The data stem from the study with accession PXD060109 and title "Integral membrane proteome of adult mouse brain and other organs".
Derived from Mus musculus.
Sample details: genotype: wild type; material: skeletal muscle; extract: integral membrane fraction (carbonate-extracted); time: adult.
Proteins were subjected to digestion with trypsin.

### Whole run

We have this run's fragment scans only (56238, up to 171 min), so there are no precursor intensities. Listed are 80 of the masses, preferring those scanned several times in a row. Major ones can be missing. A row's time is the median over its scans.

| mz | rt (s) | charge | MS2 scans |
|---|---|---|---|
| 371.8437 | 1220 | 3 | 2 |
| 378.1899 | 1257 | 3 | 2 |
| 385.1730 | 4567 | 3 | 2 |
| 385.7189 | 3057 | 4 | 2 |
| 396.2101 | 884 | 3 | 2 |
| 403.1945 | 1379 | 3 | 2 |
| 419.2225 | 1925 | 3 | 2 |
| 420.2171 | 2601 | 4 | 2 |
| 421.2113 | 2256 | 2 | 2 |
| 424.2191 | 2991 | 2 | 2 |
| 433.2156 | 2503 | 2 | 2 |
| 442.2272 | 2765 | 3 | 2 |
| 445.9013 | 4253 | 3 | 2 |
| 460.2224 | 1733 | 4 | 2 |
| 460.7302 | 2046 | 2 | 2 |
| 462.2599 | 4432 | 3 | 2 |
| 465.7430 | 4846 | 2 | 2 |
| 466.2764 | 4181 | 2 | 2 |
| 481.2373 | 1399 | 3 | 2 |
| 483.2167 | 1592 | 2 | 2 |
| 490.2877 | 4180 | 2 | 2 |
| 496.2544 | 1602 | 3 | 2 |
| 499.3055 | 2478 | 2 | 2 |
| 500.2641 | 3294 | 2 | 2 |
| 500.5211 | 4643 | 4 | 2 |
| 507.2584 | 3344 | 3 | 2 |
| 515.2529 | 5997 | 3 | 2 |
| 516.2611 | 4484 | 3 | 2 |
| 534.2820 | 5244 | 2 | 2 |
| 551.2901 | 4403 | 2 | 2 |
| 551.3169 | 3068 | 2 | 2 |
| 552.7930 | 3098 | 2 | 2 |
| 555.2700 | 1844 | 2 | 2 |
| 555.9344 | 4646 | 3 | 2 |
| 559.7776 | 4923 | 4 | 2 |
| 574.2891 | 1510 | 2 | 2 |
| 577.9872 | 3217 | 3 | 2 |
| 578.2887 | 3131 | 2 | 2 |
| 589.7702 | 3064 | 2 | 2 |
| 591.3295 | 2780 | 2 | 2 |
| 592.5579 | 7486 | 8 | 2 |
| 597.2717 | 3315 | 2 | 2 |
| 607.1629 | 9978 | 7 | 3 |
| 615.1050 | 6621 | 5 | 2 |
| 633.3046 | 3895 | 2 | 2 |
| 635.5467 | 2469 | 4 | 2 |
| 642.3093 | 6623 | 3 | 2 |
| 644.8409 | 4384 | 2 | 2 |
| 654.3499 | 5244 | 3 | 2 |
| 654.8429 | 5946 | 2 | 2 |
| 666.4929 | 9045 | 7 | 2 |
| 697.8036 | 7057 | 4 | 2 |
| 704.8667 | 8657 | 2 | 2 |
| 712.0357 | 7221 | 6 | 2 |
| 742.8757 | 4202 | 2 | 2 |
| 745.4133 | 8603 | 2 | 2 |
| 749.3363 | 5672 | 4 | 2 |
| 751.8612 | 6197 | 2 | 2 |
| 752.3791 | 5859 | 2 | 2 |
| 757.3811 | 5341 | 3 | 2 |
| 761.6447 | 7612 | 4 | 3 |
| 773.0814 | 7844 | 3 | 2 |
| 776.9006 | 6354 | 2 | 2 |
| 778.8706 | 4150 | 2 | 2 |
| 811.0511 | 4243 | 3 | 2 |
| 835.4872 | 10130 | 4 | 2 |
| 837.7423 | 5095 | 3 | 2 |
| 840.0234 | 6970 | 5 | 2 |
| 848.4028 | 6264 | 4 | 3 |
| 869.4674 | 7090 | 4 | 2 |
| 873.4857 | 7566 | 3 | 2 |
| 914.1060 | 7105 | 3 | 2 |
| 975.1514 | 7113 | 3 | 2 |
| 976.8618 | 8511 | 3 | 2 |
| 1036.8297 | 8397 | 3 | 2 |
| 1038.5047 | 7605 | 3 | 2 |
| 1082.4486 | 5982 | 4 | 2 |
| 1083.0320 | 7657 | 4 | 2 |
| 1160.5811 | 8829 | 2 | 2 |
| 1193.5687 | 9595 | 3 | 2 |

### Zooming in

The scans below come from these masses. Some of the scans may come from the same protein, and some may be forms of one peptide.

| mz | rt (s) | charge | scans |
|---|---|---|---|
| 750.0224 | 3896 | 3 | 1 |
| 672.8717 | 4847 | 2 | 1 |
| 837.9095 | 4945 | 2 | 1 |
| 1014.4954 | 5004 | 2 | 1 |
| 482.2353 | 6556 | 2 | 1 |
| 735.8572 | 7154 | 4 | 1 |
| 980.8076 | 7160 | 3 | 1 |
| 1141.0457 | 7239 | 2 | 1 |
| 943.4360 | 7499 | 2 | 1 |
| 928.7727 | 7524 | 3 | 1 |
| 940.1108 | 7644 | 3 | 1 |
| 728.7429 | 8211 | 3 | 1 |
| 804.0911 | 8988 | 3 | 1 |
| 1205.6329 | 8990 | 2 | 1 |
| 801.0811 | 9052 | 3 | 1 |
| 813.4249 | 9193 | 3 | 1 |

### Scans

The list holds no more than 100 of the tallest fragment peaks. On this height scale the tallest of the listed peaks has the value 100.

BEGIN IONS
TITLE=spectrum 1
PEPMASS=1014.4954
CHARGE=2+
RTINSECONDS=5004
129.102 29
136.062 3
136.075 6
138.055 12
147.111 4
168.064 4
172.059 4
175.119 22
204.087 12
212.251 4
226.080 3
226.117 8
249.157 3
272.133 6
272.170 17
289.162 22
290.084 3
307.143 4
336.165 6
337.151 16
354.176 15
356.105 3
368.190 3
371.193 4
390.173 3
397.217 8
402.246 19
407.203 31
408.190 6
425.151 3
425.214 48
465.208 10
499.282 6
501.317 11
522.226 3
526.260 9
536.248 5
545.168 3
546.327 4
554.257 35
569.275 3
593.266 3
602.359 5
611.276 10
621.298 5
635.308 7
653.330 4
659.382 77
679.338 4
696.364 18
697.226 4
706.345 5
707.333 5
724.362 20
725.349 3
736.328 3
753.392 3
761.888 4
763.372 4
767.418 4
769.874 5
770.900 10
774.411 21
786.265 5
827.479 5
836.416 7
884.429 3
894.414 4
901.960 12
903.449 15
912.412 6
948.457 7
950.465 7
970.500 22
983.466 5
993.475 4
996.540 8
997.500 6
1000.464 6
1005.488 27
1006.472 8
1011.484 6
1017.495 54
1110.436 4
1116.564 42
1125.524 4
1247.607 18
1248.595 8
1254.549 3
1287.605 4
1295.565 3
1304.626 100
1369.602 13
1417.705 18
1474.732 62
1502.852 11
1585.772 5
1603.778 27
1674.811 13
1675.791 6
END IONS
Marked peaks: 175.119 = y1+ | 226.080 = b2+ | 272.133 = y2-NH3+ | 289.162 = y2+ | 336.165 = b3-H2O+ | 337.151 = b3-NH3+ | 354.176 = b3+ | 371.193 = internal-AEGL | 397.217 = a4+ | 402.246 = y3+ | 407.203 = b4-H2O+ | 408.190 = b4-NH3+ | 425.214 = b4+ | 501.317 = y4+ | 526.260 = a5+ | 536.248 = b5-H2O+ | 554.257 = b5+ | 593.266 = b6-H2O+ | 602.359 = y5+ | 611.276 = b6+ | 659.382 = y6+ | 696.364 = a7+ | 706.345 = b7-H2O+ | 707.333 = b7-NH3+ | 724.362 = b7+ | 763.372 = b8-H2O+ | 774.411 = y7+ | 894.414 = b9-H2O+ | 901.960 = y17++ | 903.449 = y8+ | 950.465 = y18-NH3++ | 993.475 = b10-H2O+ | 1000.464 = y9-NH3+ | 1005.488 = prec-H2O++ | 1011.484 = b10+ | 1017.495 = y9+ | 1116.564 = y10+ | 1125.524 = b11+ | 1247.607 = y11+ | 1287.605 = y12-NH3+ | 1304.626 = y12+ | 1369.602 = b13+ | 1417.705 = y13+ | 1474.732 = y14+ | 1585.772 = y15-H2O+ | 1603.778 = y15+ | 1674.811 = y16+
Top hit: [Gln->pyro-Glu]-QNKAEGLGMVNEDGTVINR
P(correct): 0.99
Protein: Ryanodine receptor 1 (Ryr1, E9PZQ0)

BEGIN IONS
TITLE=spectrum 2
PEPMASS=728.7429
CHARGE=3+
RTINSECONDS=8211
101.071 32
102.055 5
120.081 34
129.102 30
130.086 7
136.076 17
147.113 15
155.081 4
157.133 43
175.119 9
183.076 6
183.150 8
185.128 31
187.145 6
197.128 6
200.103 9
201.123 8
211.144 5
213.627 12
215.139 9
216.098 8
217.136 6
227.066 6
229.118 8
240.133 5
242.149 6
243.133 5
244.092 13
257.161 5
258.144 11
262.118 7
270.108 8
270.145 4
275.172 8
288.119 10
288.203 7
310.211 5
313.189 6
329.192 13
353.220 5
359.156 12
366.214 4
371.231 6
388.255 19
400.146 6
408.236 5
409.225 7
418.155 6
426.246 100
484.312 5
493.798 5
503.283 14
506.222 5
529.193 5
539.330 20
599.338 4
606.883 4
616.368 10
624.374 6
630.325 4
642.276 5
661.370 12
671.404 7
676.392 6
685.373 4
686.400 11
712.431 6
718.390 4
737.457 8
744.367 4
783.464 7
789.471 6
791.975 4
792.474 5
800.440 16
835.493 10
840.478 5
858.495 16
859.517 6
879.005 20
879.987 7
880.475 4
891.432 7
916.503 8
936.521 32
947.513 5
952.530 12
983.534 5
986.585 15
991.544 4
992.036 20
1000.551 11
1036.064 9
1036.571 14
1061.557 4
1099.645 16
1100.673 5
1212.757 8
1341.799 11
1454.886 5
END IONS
Marked peaks: 101.071 = immonium Q | 102.055 = immonium E | 129.102 = y1-H2O+ | 130.086 = y1-NH3+ | 147.113 = y1+ | 157.133 = a2+ | 185.128 = b2+ | 257.161 = y2-H2O+ | 258.144 = y2-NH3+ | 275.172 = y2+ | 313.189 = b3+ | 371.231 = y3-NH3+ | 388.255 = y3+ | 418.155 = internal-QDSS | 484.312 = internal-ELLK | 493.798 = y8++ | 503.283 = y4+ | 599.338 = y5-NH3+ | 606.883 = y10++ | 616.368 = y5+ | 671.404 = y11++ | 712.431 = y6-NH3+ | 783.464 = y13-NH3++ | 791.975 = y13++ | 792.474 = y13++ M+1 | 835.493 = y14++ | 840.478 = y7-H2O+ | 858.495 = y7+ | 879.005 = y15++ | 936.521 = y16++ | 986.585 = y8+ | 991.544 = y17-H2O++ | 992.036 = y17-NH3++ | 1000.551 = y17++ | 1036.064 = y18++ | 1036.571 = y18++ M+1 | 1212.757 = y10+ | 1341.799 = y11+ | 1454.886 = y12+
Top hit: LAQDSSQIELLKELLDLQK
P(correct): 0.99
Protein: Ryanodine receptor 1 (Ryr1, E9PZQ0)

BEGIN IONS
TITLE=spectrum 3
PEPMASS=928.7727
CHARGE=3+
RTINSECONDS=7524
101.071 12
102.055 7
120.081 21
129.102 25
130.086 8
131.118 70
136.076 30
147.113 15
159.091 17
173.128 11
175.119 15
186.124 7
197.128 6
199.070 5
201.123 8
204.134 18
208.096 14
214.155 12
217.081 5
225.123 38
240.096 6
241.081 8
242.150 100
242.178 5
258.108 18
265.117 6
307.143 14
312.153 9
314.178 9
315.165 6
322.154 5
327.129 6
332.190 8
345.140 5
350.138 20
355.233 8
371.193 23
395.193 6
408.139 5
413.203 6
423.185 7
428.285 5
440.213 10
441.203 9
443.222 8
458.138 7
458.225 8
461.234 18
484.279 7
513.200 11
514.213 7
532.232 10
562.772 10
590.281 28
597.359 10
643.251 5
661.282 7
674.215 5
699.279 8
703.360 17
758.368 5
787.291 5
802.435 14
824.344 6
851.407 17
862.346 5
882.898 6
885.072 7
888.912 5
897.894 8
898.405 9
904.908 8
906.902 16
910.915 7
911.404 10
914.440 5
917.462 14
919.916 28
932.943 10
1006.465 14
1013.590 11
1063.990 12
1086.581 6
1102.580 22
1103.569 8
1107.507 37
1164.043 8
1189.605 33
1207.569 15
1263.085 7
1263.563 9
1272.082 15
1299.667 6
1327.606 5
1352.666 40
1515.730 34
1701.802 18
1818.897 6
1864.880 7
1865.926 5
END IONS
Marked peaks: 101.071 = immonium Q | 102.055 = immonium E | 120.081 = immonium F | 129.102 = y1-H2O+ | 130.086 = y1-NH3+ | 136.076 = immonium Y | 147.113 = y1+ | 159.091 = immonium W | 173.128 = internal-SI-CO | 186.124 = y2-H2O+ | 199.070 = internal-ES-H2O | 201.123 = internal-SI | 204.134 = y2+ | 214.155 = a2+ | 217.081 = internal-ES | 225.123 = b2-NH3+ | 240.096 = internal-QE-H2O | 242.150 = b2+ | 258.108 = internal-QE | 315.165 = y3-NH3+ | 327.129 = internal-QES-H2O | 332.190 = y3+ | 345.140 = internal-QES | 371.193 = b3+ | 440.213 = b4-H2O+ | 441.203 = b4-NH3+ | 443.222 = y4-H2O+ | 458.225 = b4+ | 461.234 = y4+ | 513.200 = internal-SDFY | 590.281 = y5+ | 703.360 = y6+ | 758.368 = y13++ | 802.435 = y7+ | 851.407 = y14++ | 917.462 = y8+ | 932.943 = y15++ | 1006.465 = y16++ | 1063.990 = y17++ | 1102.580 = y10+ | 1107.507 = y18++ | 1164.043 = y19++ | 1189.605 = y11+ | 1207.569 = y20++ | 1263.085 = y21-H2O++ | 1263.563 = y21-NH3++ | 1272.082 = y21++ | 1327.606 = y22-NH3++ | 1352.666 = y12+ | 1515.730 = y13+ | 1701.802 = y14+ | 1864.880 = y15+
Top hit: LQESISDFYWYYSGKDVIEEQGK
P(correct): 0.99
Protein: Ryanodine receptor 1 (Ryr1, E9PZQ0)

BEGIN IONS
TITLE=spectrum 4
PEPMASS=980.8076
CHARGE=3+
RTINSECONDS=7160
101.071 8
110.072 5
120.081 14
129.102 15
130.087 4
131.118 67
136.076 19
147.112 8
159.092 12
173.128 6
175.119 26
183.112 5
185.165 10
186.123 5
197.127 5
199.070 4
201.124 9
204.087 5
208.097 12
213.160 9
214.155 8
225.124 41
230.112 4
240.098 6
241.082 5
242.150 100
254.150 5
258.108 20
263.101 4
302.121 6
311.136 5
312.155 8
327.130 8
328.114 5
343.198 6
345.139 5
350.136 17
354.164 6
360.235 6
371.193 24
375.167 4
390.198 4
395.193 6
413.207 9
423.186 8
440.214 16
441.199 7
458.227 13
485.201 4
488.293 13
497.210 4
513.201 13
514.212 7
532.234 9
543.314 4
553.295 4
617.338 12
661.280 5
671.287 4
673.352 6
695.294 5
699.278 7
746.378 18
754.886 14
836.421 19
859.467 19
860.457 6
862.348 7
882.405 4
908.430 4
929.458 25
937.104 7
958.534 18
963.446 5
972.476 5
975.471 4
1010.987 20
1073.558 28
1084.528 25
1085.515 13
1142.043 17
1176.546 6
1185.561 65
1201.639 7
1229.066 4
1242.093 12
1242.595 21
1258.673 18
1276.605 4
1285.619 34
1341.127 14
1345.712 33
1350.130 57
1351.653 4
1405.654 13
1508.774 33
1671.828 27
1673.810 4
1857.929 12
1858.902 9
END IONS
Relative to scan 3, the neutral mass is about 156.10 Da heavier. Recurring here: scan 3's b2+, b3+ and b4+. Shifted by that mass: scan 3's y2+ to 360.235 (y3+ here), y3+ to 488.293 (y4+ here), y4+ to 617.338 (y5+ here), y5+ to 746.378 (y6+ here), y6+ to 859.467 (y7+ here).
Marked peaks: 101.071 = immonium Q | 120.081 = immonium F | 136.076 = immonium Y | 159.092 = immonium W | 173.128 = internal-SI-CO | 175.119 = y1+ | 183.112 = internal-SI-H2O | 185.165 = internal-VI-CO | 186.123 = internal-GK | 201.124 = internal-SI | 213.160 = internal-VI | 214.155 = a2+ | 225.124 = b2-NH3+ | 230.112 = internal-QE-CO | 240.098 = internal-QE-H2O | 242.150 = b2+ | 258.108 = internal-QE | 263.101 = internal-DF | 327.130 = internal-QES-H2O | 343.198 = a3+ | 345.139 = internal-QES | 350.136 = internal-SDF | 354.164 = b3-NH3+ | 360.235 = y3+ | 371.193 = b3+ | 440.214 = b4-H2O+ | 441.199 = b4-NH3+ | 458.227 = b4+ | 488.293 = y4+ | 513.201 = internal-SDFY | 553.295 = b5-H2O+ | 617.338 = y5+ | 673.352 = y12++ | 746.378 = y6+ | 754.886 = y13++ | 836.421 = y14++ | 859.467 = y7+ | 929.458 = y15++ | 958.534 = y8+ | 1010.987 = y16++ | 1073.558 = y9+ | 1084.528 = y17++ | 1142.043 = y18++ | 1176.546 = y19-H2O++ | 1185.561 = y19++ | 1201.639 = y10+ | 1242.093 = y20++ | 1242.595 = y20++ M+1 | 1258.673 = y11+ | 1276.605 = y21-H2O++ | 1285.619 = y21++ | 1341.127 = y22-H2O++ | 1345.712 = y12+ | 1350.130 = y22++ | 1405.654 = y23-NH3++ | 1508.774 = y13+ | 1671.828 = y14+ | 1857.929 = y15+
Top hit: LQESISDFYWYYSGKDVIEEQGKR
P(correct): 0.99
Protein: Ryanodine receptor 1 (Ryr1, E9PZQ0)

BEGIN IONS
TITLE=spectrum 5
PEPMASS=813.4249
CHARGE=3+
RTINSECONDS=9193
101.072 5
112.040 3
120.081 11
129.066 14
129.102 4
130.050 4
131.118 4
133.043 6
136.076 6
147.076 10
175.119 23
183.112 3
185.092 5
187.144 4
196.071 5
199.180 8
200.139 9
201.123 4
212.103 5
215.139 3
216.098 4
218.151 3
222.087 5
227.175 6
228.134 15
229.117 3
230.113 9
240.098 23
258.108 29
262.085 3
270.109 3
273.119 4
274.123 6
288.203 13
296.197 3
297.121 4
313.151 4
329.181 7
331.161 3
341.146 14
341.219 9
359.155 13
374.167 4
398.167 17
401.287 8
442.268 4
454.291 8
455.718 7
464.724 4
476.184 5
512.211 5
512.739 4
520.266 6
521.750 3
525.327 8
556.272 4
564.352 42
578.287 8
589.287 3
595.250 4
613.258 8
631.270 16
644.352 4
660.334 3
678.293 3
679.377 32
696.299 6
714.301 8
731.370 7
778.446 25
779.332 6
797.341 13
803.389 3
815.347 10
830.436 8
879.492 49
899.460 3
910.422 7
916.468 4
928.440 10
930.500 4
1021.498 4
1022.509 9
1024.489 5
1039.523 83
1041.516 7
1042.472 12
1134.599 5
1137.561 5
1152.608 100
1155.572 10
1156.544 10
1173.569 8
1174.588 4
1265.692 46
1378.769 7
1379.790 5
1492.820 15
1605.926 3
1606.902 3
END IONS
Marked peaks: 101.072 = immonium Q | 130.050 = b1+ | 133.043 = immonium C(cam) | 136.076 = immonium Y | 175.119 = y1+ | 183.112 = internal-TV-H2O | 187.144 = internal-TI-CO | 199.180 = internal-II-CO | 200.139 = internal-IN-CO | 201.123 = internal-TV | 215.139 = internal-TI | 216.098 = internal-NT | 227.175 = internal-II | 228.134 = internal-IN | 230.113 = a2+ | 240.098 = b2-H2O+ | 258.108 = b2+ | 262.085 = internal-C[Carbamidomethyl]T | 273.119 = internal-TGN | 274.123 = internal-IC[Carbamidomethyl] | 288.203 = y2+ | 329.181 = internal-TIN | 331.161 = a3+ | 341.146 = b3-H2O+ | 341.219 = internal-INI | 359.155 = b3+ | 374.167 = internal-TGNT | 398.167 = b4-H2O+ | 401.287 = y3+ | 442.268 = internal-TINI | 476.184 = internal-C[Carbamidomethyl]TVD | 512.211 = b5-H2O+ | 520.266 = y8++ | 564.352 = y4+ | 613.258 = b6-H2O+ | 631.270 = b6+ | 679.377 = y5+ | 714.301 = b7-H2O+ | 778.446 = y6+ | 815.347 = b8-H2O+ | 879.492 = y7+ | 928.440 = b9-H2O+ | 1039.523 = y8+ | 1042.472 = b10-H2O+ | 1134.599 = y9-H2O+ | 1152.608 = y9+ | 1155.572 = b11-H2O+ | 1156.544 = b11-NH3+ | 1173.569 = b11+ | 1265.692 = y10+ | 1378.769 = y11+ | 1492.820 = y12+
Top hit: [Formyl]-TQTGNTTTINIIIC[Carbamidomethyl]TVDYLLR
P(correct): 0.85
Protein: Ryanodine receptor 1 (Ryr1, E9PZQ0)

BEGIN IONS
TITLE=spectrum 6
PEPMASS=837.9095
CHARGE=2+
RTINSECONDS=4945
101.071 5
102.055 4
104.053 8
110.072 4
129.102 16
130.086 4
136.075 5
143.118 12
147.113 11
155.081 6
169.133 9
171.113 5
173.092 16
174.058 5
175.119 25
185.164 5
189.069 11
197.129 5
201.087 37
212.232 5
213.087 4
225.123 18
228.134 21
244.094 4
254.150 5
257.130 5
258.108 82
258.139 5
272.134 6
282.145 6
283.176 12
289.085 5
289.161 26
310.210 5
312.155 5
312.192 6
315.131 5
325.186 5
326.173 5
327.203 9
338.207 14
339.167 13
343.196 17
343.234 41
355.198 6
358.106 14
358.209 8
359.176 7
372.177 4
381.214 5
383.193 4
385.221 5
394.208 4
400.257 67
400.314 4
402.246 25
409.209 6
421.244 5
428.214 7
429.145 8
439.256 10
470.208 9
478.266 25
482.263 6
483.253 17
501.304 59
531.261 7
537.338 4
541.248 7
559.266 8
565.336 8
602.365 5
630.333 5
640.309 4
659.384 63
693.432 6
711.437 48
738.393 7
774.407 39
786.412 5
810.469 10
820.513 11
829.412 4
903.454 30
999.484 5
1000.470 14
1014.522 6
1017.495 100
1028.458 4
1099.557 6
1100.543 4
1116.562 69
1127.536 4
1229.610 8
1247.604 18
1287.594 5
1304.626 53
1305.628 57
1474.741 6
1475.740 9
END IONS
Compared with scan 1, the neutral mass is about 353.17 Da lighter. The peaks in common include scan 1's y6+, y7+, y8+, y9+, y10+, y11+, y12+ and y14+. Moved by the same mass: that scan's b5+ to 201.087 (b2+ here), b6+ to 258.108 (b3+ here).
Marked peaks: 102.055 = immonium E | 104.053 = immonium M | 143.118 = internal-GL-CO | 171.113 = internal-GL | 173.092 = a2+ | 175.119 = y1+ | 189.069 = internal-GM | 201.087 = b2+ | 228.134 = internal-IN | 244.094 = internal-NE | 258.108 = b3+ | 272.134 = y2-NH3+ | 289.161 = y2+ | 327.203 = internal-VIN | 359.176 = internal-GLGM | 385.221 = y3-NH3+ | 402.246 = y3+ | 428.214 = b5+ | 541.248 = b6-H2O+ | 602.365 = y5+ | 640.309 = b7-H2O+ | 659.384 = y6+ | 774.407 = y7+ | 903.454 = y8+ | 999.484 = y9-H2O+ | 1000.470 = y9-NH3+ | 1017.495 = y9+ | 1116.562 = y10+ | 1247.604 = y11+ | 1287.594 = y12-NH3+ | 1304.626 = y12+ | 1305.628 = y12+ M+1 | 1474.741 = y14+ | 1475.740 = y14+ M+1
Top hit: AEGLGMVNEDGTVINR
P(correct): 0.99
Protein: Ryanodine receptor 1 (Ryr1, E9PZQ0)

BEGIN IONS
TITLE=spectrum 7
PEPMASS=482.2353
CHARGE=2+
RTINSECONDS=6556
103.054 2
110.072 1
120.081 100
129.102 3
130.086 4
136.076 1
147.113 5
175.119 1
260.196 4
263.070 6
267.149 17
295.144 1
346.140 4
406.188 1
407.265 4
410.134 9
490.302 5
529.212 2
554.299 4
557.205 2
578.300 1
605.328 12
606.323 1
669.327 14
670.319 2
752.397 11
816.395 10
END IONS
Marked peaks: 120.081 = immonium F | 129.102 = y1-H2O+ | 130.086 = y1-NH3+ | 147.113 = y1+ | 260.196 = y2+ | 263.070 = internal-DM[Oxidation] | 267.149 = a2+ | 295.144 = b2+ | 407.265 = y3+ | 410.134 = internal-FDM[Oxidation] | 490.302 = y4-CH4SO+ | 529.212 = a4+ | 554.299 = y4+ | 557.205 = b4+ | 605.328 = y5-CH4SO+ | 669.327 = y5+ | 752.397 = y6-CH4SO+ | 816.395 = y6+
Top hit: FFDM[Oxidation]FLK
P(correct): 0.99
Protein: Ryanodine receptor 1 (Ryr1, E9PZQ0) (or a close relative)

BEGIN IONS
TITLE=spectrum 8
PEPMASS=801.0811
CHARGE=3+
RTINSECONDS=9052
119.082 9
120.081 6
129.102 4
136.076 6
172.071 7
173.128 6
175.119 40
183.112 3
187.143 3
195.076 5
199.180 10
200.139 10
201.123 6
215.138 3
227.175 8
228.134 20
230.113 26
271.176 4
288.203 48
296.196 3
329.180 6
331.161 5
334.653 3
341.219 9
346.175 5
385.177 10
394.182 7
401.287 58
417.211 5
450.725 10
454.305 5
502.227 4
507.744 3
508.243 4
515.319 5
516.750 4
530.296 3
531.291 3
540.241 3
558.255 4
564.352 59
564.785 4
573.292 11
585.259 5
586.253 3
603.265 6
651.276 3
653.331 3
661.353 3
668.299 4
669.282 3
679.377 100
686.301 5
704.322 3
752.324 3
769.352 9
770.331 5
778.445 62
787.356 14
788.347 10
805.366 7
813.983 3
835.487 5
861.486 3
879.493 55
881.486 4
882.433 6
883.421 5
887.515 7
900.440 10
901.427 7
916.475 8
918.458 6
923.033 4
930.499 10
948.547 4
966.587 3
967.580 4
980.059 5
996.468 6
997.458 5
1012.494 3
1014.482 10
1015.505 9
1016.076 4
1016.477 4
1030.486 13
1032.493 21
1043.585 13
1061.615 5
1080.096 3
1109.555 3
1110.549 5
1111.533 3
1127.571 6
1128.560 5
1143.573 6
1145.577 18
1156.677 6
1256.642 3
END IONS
Compared with scan 5, this peptide measures about 37.03 Da lighter. The peaks in common include that scan's y1+, y2+, y3+, y4+, y5+, y6+ and y7+.
Marked peaks: 136.076 = immonium Y | 172.071 = internal-GN | 173.128 = internal-TV-CO | 175.119 = y1+ | 183.112 = internal-TV-H2O | 187.143 = internal-TI-CO | 199.180 = internal-II-CO | 200.139 = internal-IN-CO | 201.123 = internal-TV | 215.138 = internal-TI | 227.175 = internal-II | 228.134 = internal-IN | 230.113 = b2+ | 271.176 = y2-NH3+ | 288.203 = y2+ | 329.180 = internal-TIN | 331.161 = b3+ | 341.219 = internal-INI | 401.287 = y3+ | 454.305 = internal-INII | 502.227 = b5+ | 564.352 = y4+ | 585.259 = b6-H2O+ | 586.253 = b6-NH3+ | 679.377 = y5+ | 704.322 = b7+ | 778.445 = y6+ | 787.356 = b8-H2O+ | 788.347 = b8-NH3+ | 805.366 = b8+ | 861.486 = y7-H2O+ | 879.493 = y7+ | 900.440 = b9-H2O+ | 901.427 = b9-NH3+ | 918.458 = b9+ | 1014.482 = b10-H2O+ | 1030.486 = y8+ | 1032.493 = b10+ | 1127.571 = b11-H2O+ | 1128.560 = b11-NH3+ | 1143.573 = y9+ | 1145.577 = b11+ | 1256.642 = y10+
Top hit: TQTGNTTTINIIIC[Trioxidation]TVDYLLR
P(correct): 0.90
Protein: Ryanodine receptor 1 (Ryr1, E9PZQ0)

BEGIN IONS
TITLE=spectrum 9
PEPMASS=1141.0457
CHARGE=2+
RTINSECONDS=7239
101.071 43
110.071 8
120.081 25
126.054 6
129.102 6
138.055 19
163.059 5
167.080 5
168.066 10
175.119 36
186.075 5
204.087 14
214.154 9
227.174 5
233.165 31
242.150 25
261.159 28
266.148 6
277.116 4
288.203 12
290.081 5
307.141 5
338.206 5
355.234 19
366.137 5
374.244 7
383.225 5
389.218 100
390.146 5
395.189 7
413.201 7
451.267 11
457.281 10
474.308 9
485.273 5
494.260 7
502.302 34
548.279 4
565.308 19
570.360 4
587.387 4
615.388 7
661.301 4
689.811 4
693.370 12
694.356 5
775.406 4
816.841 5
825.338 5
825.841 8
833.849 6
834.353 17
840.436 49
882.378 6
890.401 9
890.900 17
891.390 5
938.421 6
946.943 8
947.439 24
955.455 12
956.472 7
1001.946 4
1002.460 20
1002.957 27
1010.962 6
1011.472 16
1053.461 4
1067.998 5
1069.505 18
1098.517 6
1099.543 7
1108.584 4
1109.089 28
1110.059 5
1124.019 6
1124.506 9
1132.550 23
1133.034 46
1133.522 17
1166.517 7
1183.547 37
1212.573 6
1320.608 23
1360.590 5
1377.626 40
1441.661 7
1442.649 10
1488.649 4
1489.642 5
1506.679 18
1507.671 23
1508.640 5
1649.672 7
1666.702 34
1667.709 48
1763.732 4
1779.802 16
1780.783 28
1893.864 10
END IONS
Marked peaks: 101.071 = immonium Q | 110.071 = immonium H | 120.081 = immonium F | 175.119 = y1+ | 214.154 = internal-LQ-CO | 227.174 = internal-LL | 233.165 = a2+ | 242.150 = internal-LQ | 261.159 = b2+ | 288.203 = y2+ | 290.081 = internal-C[Carbamidomethyl]E | 355.234 = internal-LQL | 389.218 = b3+ | 451.267 = y3+ | 474.308 = a4+ | 485.273 = b4-NH3+ | 502.302 = b4+ | 548.279 = y4-NH3+ | 565.308 = y4+ | 615.388 = b5+ | 693.370 = y5+ | 825.338 = y13-NH3++ | 825.841 = y13-NH3++ M+1 | 833.849 = y13++ | 840.436 = y6+ | 890.401 = y14++ | 890.900 = y14++ M+1 | 946.943 = y15++ | 955.455 = y7+ | 1002.460 = y16-NH3++ | 1002.957 = y16-NH3++ M+1 | 1010.962 = y16++ | 1069.505 = y8+ | 1166.517 = y9-NH3+ | 1183.547 = y9+ | 1212.573 = b10+ | 1320.608 = y10+ | 1360.590 = y11-NH3+ | 1377.626 = y11+ | 1441.661 = b12+ | 1488.649 = y12-H2O+ | 1489.642 = y12-NH3+ | 1506.679 = y12+ | 1507.671 = y12+ M+1 | 1649.672 = y13-NH3+ | 1666.702 = y13+ | 1667.709 = y13+ M+1 | 1779.802 = y14+
Top hit: FLQLLC[Carbamidomethyl]EGHNNDFQNYLR
P(correct): 0.99
Protein: Ryanodine receptor 1 (Ryr1, E9PZQ0)

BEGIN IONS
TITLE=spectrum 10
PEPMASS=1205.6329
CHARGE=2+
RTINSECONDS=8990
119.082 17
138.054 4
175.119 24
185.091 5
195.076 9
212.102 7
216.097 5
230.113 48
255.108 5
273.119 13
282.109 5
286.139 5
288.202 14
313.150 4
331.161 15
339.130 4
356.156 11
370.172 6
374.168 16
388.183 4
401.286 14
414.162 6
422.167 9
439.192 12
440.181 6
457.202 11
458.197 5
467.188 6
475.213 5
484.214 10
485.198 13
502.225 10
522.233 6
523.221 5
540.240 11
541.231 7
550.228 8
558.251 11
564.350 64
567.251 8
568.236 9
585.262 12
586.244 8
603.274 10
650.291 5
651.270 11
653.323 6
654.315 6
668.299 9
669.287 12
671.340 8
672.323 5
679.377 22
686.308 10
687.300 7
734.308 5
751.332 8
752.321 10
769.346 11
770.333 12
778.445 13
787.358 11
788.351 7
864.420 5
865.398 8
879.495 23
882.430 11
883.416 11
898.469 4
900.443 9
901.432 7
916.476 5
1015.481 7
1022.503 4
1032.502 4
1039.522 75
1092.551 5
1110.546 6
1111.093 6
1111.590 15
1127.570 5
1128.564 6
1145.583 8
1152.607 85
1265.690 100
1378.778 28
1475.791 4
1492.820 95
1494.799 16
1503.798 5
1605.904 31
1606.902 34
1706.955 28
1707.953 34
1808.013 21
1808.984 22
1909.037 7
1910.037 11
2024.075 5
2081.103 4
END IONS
Compared with scan 8, this peptide measures about 9.03 Da heavier. The peaks in common include scan 8's b11+, y1+, y2+, y3+, y4+, y5+, y6+ and y7+. Shifted by that mass: that scan's y8+ to 1039.522, y9+ to 1152.607, y10+ to 1265.690.
Marked peaks: 175.119 = y1+ | 212.102 = b2-H2O+ | 216.097 = internal-NT | 230.113 = b2+ | 255.108 = internal-TGN-H2O | 273.119 = internal-TGN | 288.202 = y2+ | 313.150 = b3-H2O+ | 331.161 = b3+ | 370.172 = b4-H2O+ | 374.168 = internal-TGNT | 388.183 = b4+ | 401.286 = y3+ | 484.214 = b5-H2O+ | 485.198 = b5-NH3+ | 502.225 = b5+ | 564.350 = y4+ | 585.262 = b6-H2O+ | 586.244 = b6-NH3+ | 603.274 = b6+ | 679.377 = y5+ | 686.308 = b7-H2O+ | 687.300 = b7-NH3+ | 778.445 = y6+ | 787.358 = b8-H2O+ | 879.495 = y7+ | 900.443 = b9-H2O+ | 901.432 = b9-NH3+ | 1022.503 = y8-NH3+ | 1032.502 = b10+ | 1039.522 = y8+ | 1127.570 = b11-H2O+ | 1128.564 = b11-H2O+ M+1 | 1145.583 = b11+ | 1152.607 = y9+ | 1265.690 = y10+ | 1378.778 = y11+ | 1475.791 = y12-NH3+ | 1492.820 = y12+ | 1605.904 = y13+ | 1606.902 = y13+ M+1 | 1706.955 = y14+ | 1707.953 = y14+ M+1 | 1808.013 = y15+ | 1909.037 = y16+ | 1910.037 = y16+ M+1
Top hit: TQTGNTTTINIIIC[Carbamidomethyl]TVDYLLR
P(correct): 0.99
Protein: Ryanodine receptor 1 (Ryr1, E9PZQ0)

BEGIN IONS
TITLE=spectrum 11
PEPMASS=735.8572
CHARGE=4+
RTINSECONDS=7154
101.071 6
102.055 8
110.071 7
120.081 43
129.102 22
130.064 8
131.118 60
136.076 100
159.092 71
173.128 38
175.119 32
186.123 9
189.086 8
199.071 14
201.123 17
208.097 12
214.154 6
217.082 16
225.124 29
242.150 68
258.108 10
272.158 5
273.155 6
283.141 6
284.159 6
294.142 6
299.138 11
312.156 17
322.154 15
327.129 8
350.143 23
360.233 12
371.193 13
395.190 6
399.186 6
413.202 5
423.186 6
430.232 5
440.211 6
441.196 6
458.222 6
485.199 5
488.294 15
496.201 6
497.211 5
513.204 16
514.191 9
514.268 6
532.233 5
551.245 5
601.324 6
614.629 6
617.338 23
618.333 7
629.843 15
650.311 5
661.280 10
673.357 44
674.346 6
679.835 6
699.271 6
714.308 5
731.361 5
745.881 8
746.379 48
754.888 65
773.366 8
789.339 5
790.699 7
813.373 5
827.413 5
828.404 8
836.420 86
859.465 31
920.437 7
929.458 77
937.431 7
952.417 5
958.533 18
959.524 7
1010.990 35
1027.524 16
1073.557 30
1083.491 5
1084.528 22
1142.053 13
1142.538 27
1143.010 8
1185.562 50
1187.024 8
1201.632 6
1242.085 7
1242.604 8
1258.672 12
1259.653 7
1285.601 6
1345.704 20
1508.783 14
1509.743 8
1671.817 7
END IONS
The same neutral mass as scan 4, in a different charge state and at about the same time. The peaks in common include scan 4's y14++, y15++, y16++, y17++, y18++, y19++, y20++ and y21++.
Marked peaks: 101.071 = immonium Q | 102.055 = immonium E | 120.081 = immonium F | 136.076 = immonium Y | 159.092 = immonium W | 173.128 = internal-SI-CO | 175.119 = y1+ | 186.123 = internal-GK | 189.086 = internal-ES-CO | 199.071 = internal-ES-H2O | 201.123 = internal-SI | 214.154 = a2+ | 217.082 = internal-ES | 225.124 = b2-NH3+ | 242.150 = b2+ | 258.108 = internal-QE | 273.155 = internal-SGK | 360.233 = y3+ | 371.193 = b3+ | 430.232 = y7++ | 440.211 = b4-H2O+ | 441.196 = b4-NH3+ | 458.222 = b4+ | 488.294 = y4+ | 601.324 = y10++ | 617.338 = y5+ | 629.843 = y11++ | 673.357 = y12++ | 731.361 = prec-H2O++++ | 745.881 = y13-H2O++ | 746.379 = y6+ | 754.888 = y13++ | 773.366 = b7+ | 790.699 = y19+++ | 827.413 = y14-H2O++ | 828.404 = y20+++ | 836.420 = y14++ | 859.465 = y7+ | 920.437 = b8+ | 929.458 = y15++ | 958.533 = y8+ | 1010.990 = y16++ | 1073.557 = y9+ | 1083.491 = b9+ | 1084.528 = y17++ | 1142.053 = y18++ | 1185.562 = y19++ | 1201.632 = y10+ | 1242.085 = y20++ | 1258.672 = y11+ | 1285.601 = y21++ | 1345.704 = y12+ | 1508.783 = y13+ | 1671.817 = y14+
Top hit: LQESISDFYWYYSGKDVIEEQGKR
P(correct): 0.99
Protein: Ryanodine receptor 1 (Ryr1, E9PZQ0)

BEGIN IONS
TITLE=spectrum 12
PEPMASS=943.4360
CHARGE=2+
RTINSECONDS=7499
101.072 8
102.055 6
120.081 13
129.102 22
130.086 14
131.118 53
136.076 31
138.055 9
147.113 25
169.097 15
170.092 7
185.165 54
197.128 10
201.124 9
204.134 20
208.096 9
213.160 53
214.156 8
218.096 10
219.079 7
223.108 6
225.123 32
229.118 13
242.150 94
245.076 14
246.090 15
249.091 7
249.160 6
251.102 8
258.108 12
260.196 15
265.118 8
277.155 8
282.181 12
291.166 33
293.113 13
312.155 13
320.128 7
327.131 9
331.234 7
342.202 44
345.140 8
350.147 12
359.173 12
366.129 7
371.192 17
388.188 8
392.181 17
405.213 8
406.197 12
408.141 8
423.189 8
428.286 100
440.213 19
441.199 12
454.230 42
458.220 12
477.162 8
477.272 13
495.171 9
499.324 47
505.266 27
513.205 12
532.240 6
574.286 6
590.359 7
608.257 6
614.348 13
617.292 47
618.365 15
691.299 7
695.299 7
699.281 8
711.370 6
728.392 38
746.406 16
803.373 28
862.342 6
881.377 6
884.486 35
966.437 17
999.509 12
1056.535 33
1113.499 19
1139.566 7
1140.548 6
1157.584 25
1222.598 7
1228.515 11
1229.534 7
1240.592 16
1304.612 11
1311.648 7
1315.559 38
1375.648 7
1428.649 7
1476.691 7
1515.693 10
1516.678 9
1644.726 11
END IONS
Against scan 3, the neutral mass is about 898.44 Da lighter. The peaks in common include scan 3's b2+, b3+, b4+, y1+ and y2+. Shifted by that mass: scan 3's y11+ to 291.166 (y3+ here), y12+ to 454.230 (y4+ here), y13+ to 617.292 (y5+ here), y14+ to 803.373 (y6+ here), y15+ to 966.437 (y7+ here).
Marked peaks: 101.072 = immonium Q | 102.055 = immonium E | 120.081 = immonium F | 129.102 = y1-H2O+ | 130.086 = y1-NH3+ | 136.076 = immonium Y | 147.113 = y1+ | 204.134 = y2+ | 214.156 = a2+ | 225.123 = b2-NH3+ | 242.150 = b2+ | 291.166 = y3+ | 327.131 = internal-QES-H2O | 345.140 = internal-QES | 371.192 = b3+ | 440.213 = b4-H2O+ | 441.199 = b4-NH3+ | 454.230 = y4+ | 458.220 = b4+ | 617.292 = y5+ | 803.373 = y6+ | 966.437 = y7+ | 1113.499 = y8+ | 1315.559 = y10+ | 1428.649 = y11+ | 1515.693 = y12+ | 1644.726 = y13+
Top hit: LQESISDFYWYYSGK
P(correct): 0.99
Protein: Ryanodine receptor 1 (Ryr1, E9PZQ0) (or a close relative)
Likely also present: IVEYLQSYDEITAM[Oxidation]TGDGVNDAPALK [z=3] - 213.160 = b2+ | 260.196 = y2+ | 331.234 = y3+ | 342.202 = b3+ | 428.286 = y4+ | 499.324 = y5+ | 505.266 = b4+ | 614.348 = y6+ | 728.392 = y7+ | 746.406 = b6+ | 884.486 = y9+ | 999.509 = y10+ | 1056.535 = y11+ | 1157.584 = y12+ | 1304.612 = y13+ | 1375.648 = y14+ | 1476.691 = y15+

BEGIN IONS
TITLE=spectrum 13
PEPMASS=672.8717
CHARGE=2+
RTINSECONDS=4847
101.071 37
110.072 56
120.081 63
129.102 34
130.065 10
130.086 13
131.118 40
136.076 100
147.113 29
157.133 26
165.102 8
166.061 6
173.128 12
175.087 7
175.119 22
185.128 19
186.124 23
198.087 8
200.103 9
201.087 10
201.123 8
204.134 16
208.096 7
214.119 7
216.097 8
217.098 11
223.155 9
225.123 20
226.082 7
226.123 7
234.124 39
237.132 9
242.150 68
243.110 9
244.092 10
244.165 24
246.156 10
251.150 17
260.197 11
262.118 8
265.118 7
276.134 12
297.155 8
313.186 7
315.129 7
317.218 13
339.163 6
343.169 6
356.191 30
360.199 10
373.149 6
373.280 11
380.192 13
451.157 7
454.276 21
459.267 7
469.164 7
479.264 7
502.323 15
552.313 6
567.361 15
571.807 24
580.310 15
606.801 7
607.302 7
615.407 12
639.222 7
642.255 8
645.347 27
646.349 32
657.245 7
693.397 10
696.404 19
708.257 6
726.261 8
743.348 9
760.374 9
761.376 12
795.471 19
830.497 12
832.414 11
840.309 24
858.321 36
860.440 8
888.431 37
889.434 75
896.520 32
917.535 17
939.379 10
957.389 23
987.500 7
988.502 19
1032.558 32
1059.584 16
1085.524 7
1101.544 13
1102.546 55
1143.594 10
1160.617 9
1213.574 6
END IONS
Relative to scan 2, the neutral mass is about 839.48 Da lighter. Recurring here: scan 2's b2+, b3+ and y1+. Moved by the same mass, divided by the ion's charge: that scan's y10+ to 373.280 (y3+ here), y11+ to 502.323 (y4+ here), y12+ to 615.407 (y5+ here), y15++ to 459.267 (y8++ here).
Marked peaks: 101.071 = immonium Q | 129.102 = y1-H2O+ | 130.086 = y1-NH3+ | 147.113 = y1+ | 157.133 = a2+ | 185.128 = b2+ | 260.197 = y2+ | 313.186 = b3+ | 373.280 = y3+ | 459.267 = y8++ | 502.323 = y4+ | 571.807 = y10-H2O++ | 615.407 = y5+ | 830.497 = y7+ | 917.535 = y8+ | 1032.558 = y9+ | 1143.594 = y10-NH3+ | 1160.617 = y10+
Top hit: LAQDSSQIELLK
P(correct): 0.90
Protein: Ryanodine receptor 1 (Ryr1, E9PZQ0)

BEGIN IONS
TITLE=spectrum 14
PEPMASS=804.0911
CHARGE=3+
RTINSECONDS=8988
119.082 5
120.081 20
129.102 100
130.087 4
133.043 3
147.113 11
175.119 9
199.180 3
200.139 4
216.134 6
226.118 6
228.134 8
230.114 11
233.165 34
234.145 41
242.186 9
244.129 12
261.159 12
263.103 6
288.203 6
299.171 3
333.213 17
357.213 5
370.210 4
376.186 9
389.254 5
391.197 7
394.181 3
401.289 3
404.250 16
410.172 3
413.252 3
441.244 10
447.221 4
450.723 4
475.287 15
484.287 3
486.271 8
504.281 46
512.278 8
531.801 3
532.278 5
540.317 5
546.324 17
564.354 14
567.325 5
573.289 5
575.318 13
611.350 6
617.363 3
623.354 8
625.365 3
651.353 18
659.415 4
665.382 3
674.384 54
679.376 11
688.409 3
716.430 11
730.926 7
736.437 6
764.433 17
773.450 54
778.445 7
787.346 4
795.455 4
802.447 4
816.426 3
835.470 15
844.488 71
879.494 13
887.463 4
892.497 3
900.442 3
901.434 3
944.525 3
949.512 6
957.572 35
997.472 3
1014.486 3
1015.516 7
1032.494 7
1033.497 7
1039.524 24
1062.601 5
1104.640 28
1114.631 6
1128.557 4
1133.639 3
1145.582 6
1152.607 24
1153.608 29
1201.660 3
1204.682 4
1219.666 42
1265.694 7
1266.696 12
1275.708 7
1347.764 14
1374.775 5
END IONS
The same neutral mass as scan 10, at another charge and at about the same time. Recurring here: that scan's y3+, y4+, y5+, y6+, y7+, y8+, y9+ and y10+.
Marked peaks: 133.043 = immonium C(cam) | 175.119 = y1+ | 230.114 = b2+ | 288.203 = y2+ | 401.289 = y3+ | 564.354 = y4+ | 679.376 = y5+ | 778.445 = y6+ | 879.494 = y7+ | 900.442 = b9-H2O+ | 901.434 = b9-NH3+ | 1014.486 = b10-H2O+ | 1032.494 = b10+ | 1033.497 = b10+ M+1 | 1039.524 = y8+ | 1128.557 = b11-NH3+ | 1145.582 = b11+ | 1152.607 = y9+ | 1153.608 = y9+ M+1 | 1265.694 = y10+
Top hit: TQTGNTTTINIIIC[Carbamidomethyl]TVDYLLR
P(correct): 0.90
Protein: Ryanodine receptor 1 (Ryr1, E9PZQ0)

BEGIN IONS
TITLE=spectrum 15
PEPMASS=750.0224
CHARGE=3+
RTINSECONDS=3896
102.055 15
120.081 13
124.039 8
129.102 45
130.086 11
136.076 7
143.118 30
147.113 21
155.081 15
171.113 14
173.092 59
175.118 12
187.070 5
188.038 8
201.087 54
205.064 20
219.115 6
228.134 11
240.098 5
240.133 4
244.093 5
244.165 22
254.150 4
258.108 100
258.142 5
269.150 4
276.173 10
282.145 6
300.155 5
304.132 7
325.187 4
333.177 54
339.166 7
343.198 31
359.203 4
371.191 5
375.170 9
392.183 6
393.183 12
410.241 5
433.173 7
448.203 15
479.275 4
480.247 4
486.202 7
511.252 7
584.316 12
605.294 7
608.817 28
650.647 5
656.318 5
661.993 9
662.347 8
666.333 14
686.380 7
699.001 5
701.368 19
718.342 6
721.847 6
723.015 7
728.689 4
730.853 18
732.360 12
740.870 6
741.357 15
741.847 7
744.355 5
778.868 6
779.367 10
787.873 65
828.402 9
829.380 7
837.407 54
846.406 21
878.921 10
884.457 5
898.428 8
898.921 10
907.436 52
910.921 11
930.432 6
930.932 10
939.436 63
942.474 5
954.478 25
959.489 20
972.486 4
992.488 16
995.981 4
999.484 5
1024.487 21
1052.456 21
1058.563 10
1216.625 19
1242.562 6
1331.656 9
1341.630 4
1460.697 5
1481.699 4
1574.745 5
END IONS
Marked peaks: 102.055 = immonium E | 129.102 = y1-H2O+ | 130.086 = y1-NH3+ | 143.118 = internal-GL-CO | 147.113 = y1+ | 171.113 = internal-GL | 173.092 = a2+ | 187.070 = internal-EG | 201.087 = b2+ | 205.064 = internal-GM[Oxidation] | 228.134 = internal-IN | 240.098 = b3-H2O+ | 244.093 = internal-NE | 258.108 = b3+ | 258.142 = y2-H2O+ | 282.145 = internal-EGL-H2O | 300.155 = internal-EGL | 304.132 = internal-GM[Oxidation]V | 333.177 = y3+ | 343.198 = a4+ | 371.191 = b4+ | 375.170 = internal-GLGM[Oxidation] | 448.203 = y4+ | 480.247 = y8++ | 511.252 = b6-CH4SO+ | 608.817 = y11++ | 666.333 = y12++ | 721.847 = y13-H2O++ | 728.689 = prec-CH4SO+++ | 730.853 = y13++ | 732.360 = y6+ | 778.868 = y14-H2O++ | 779.367 = y14-NH3++ | 787.873 = y14++ | 828.402 = y7-H2O+ | 829.380 = y7-NH3+ | 837.407 = y15++ | 846.406 = y7+ | 878.921 = y16-CH4SO++ | 907.436 = y17-CH4SO++ | 910.921 = y16++ | 930.432 = y17-H2O++ | 930.932 = y17-H2O++ M+1 | 939.436 = y17++ | 959.489 = y8+ | 992.488 = y19-CH4SO++ | 995.981 = y18++ | 1024.487 = y19++ | 1058.563 = y9+ | 1216.625 = y11+ | 1331.656 = y12+ | 1460.697 = y13+ | 1574.745 = y14+
Top hit: AEGLGM[Oxidation]VNEDGTVINRQN[Deamidated]GEK
P(correct): 0.99
Protein: Ryanodine receptor 1 (Ryr1, E9PZQ0)

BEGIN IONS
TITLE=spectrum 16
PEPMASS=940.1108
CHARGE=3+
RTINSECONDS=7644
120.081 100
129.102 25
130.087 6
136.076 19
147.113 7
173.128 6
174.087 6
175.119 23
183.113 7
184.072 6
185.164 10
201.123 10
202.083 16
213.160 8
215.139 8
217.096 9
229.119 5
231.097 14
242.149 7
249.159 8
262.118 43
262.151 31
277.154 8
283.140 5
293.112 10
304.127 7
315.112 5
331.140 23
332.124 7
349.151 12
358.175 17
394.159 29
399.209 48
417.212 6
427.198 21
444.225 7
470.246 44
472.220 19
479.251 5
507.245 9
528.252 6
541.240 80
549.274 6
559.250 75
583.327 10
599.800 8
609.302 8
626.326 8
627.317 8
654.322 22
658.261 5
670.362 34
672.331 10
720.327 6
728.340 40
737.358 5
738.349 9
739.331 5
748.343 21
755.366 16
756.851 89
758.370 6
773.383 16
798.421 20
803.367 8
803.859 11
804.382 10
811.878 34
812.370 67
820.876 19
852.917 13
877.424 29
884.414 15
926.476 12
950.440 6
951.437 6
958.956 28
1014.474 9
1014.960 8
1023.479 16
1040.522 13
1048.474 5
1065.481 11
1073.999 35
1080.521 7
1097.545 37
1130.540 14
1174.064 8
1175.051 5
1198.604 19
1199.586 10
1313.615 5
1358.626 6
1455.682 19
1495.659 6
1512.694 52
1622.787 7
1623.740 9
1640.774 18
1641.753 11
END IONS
Marked peaks: 120.081 = immonium F | 136.076 = immonium Y | 173.128 = internal-SL-CO | 174.087 = internal-NS-CO | 175.119 = y1+ | 183.113 = a2+ | 184.072 = internal-NS-H2O | 201.123 = internal-SL | 202.083 = internal-NS | 215.139 = internal-LT | 231.097 = internal-TE | 242.149 = internal-IQ | 249.159 = internal-YI-CO | 262.118 = internal-FN | 262.151 = y2+ | 277.154 = internal-YI | 283.140 = internal-QGP | 293.112 = internal-EY | 315.112 = internal-GPC[Carbamidomethyl] | 331.140 = internal-FNS-H2O | 349.151 = internal-FNS | 358.175 = b3+ | 394.159 = internal-TEY | 399.209 = y3+ | 444.225 = a4+ | 470.246 = y4+ | 472.220 = b4+ | 507.245 = internal-LTEY | 541.240 = b5-H2O+ | 549.274 = y10++ | 559.250 = b5+ | 583.327 = y5+ | 599.800 = y11++ | 654.322 = b6-H2O+ | 658.261 = internal-PC[Carbamidomethyl]TGNQ | 670.362 = y6+ | 672.331 = b6+ | 728.340 = y13++ | 748.343 = y14-NH3++ | 755.366 = b7-H2O+ | 756.851 = y14++ | 773.383 = b7+ | 798.421 = y7+ | 811.878 = y15-H2O++ | 812.370 = y15-NH3++ | 820.876 = y15++ | 877.424 = y16++ | 884.414 = b8-H2O+ | 926.476 = y8+ | 950.440 = y17-NH3++ | 958.956 = y17++ | 1014.474 = y18-H2O++ | 1014.960 = y18-NH3++ | 1023.479 = y18++ | 1040.522 = y9+ | 1065.481 = b9+ | 1073.999 = y19++ | 1080.521 = y10-NH3+ | 1097.545 = y10+ | 1130.540 = y20++ | 1174.064 = y21++ | 1198.604 = y11+ | 1313.615 = b24-H2O++ | 1358.626 = y12+ | 1455.682 = y13+ | 1495.659 = y14-NH3+ | 1512.694 = y14+ | 1623.740 = y15-NH3+
Top hit: [Gln->pyro-Glu]-QVFNSLTEYIQGPC[Carbamidomethyl]TGNQQSLAHSR
P(correct): 0.99
Protein: Ryanodine receptor 1 (Ryr1, E9PZQ0)

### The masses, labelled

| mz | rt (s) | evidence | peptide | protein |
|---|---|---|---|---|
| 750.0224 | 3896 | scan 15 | AEGLGM[Oxidation]VNEDGTVINRQN[Deamidated]GEK | Ryr1 |
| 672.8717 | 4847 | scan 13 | LAQDSSQIELLK | Ryr1 |
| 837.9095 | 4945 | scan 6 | AEGLGMVNEDGTVINR | Ryr1 |
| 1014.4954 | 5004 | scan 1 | [Gln->pyro-Glu]-QNKAEGLGMVNEDGTVINR | Ryr1 |
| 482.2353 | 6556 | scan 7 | FFDM[Oxidation]FLK | Ryr1 (or a close relative) |
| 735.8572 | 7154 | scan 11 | LQESISDFYWYYSGKDVIEEQGKR | Ryr1 |
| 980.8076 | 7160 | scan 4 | LQESISDFYWYYSGKDVIEEQGKR | Ryr1 |
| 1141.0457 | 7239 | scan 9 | FLQLLC[Carbamidomethyl]EGHNNDFQNYLR | Ryr1 |
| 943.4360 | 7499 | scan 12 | LQESISDFYWYYSGK | Ryr1 (or a close relative) |
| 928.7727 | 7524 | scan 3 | LQESISDFYWYYSGKDVIEEQGK | Ryr1 |
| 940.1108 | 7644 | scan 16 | [Gln->pyro-Glu]-QVFNSLTEYIQGPC[Carbamidomethyl]TGNQQSLAHSR | Ryr1 |
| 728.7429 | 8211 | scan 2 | LAQDSSQIELLKELLDLQK | Ryr1 |
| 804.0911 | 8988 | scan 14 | TQTGNTTTINIIIC[Carbamidomethyl]TVDYLLR | Ryr1 |
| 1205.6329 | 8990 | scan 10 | TQTGNTTTINIIIC[Carbamidomethyl]TVDYLLR | Ryr1 |
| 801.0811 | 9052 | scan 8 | TQTGNTTTINIIIC[Trioxidation]TVDYLLR | Ryr1 |
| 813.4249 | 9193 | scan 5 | [Formyl]-TQTGNTTTINIIIC[Carbamidomethyl]TVDYLLR | Ryr1 |

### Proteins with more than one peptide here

- Scans 1, 2, 3, 4, 5, 6, 7, 8, 9, 10, 11, 12, 13, 14, 15 and 16: 12 peptides of Ryanodine receptor 1 (Ryr1, E9PZQ0). These scans cover residues 3853-3876, 3890-3952, 3963-3987, 4006-4024 and 4064-4070 of its 5035 residues. 2 of the peptides could also come from a close relative.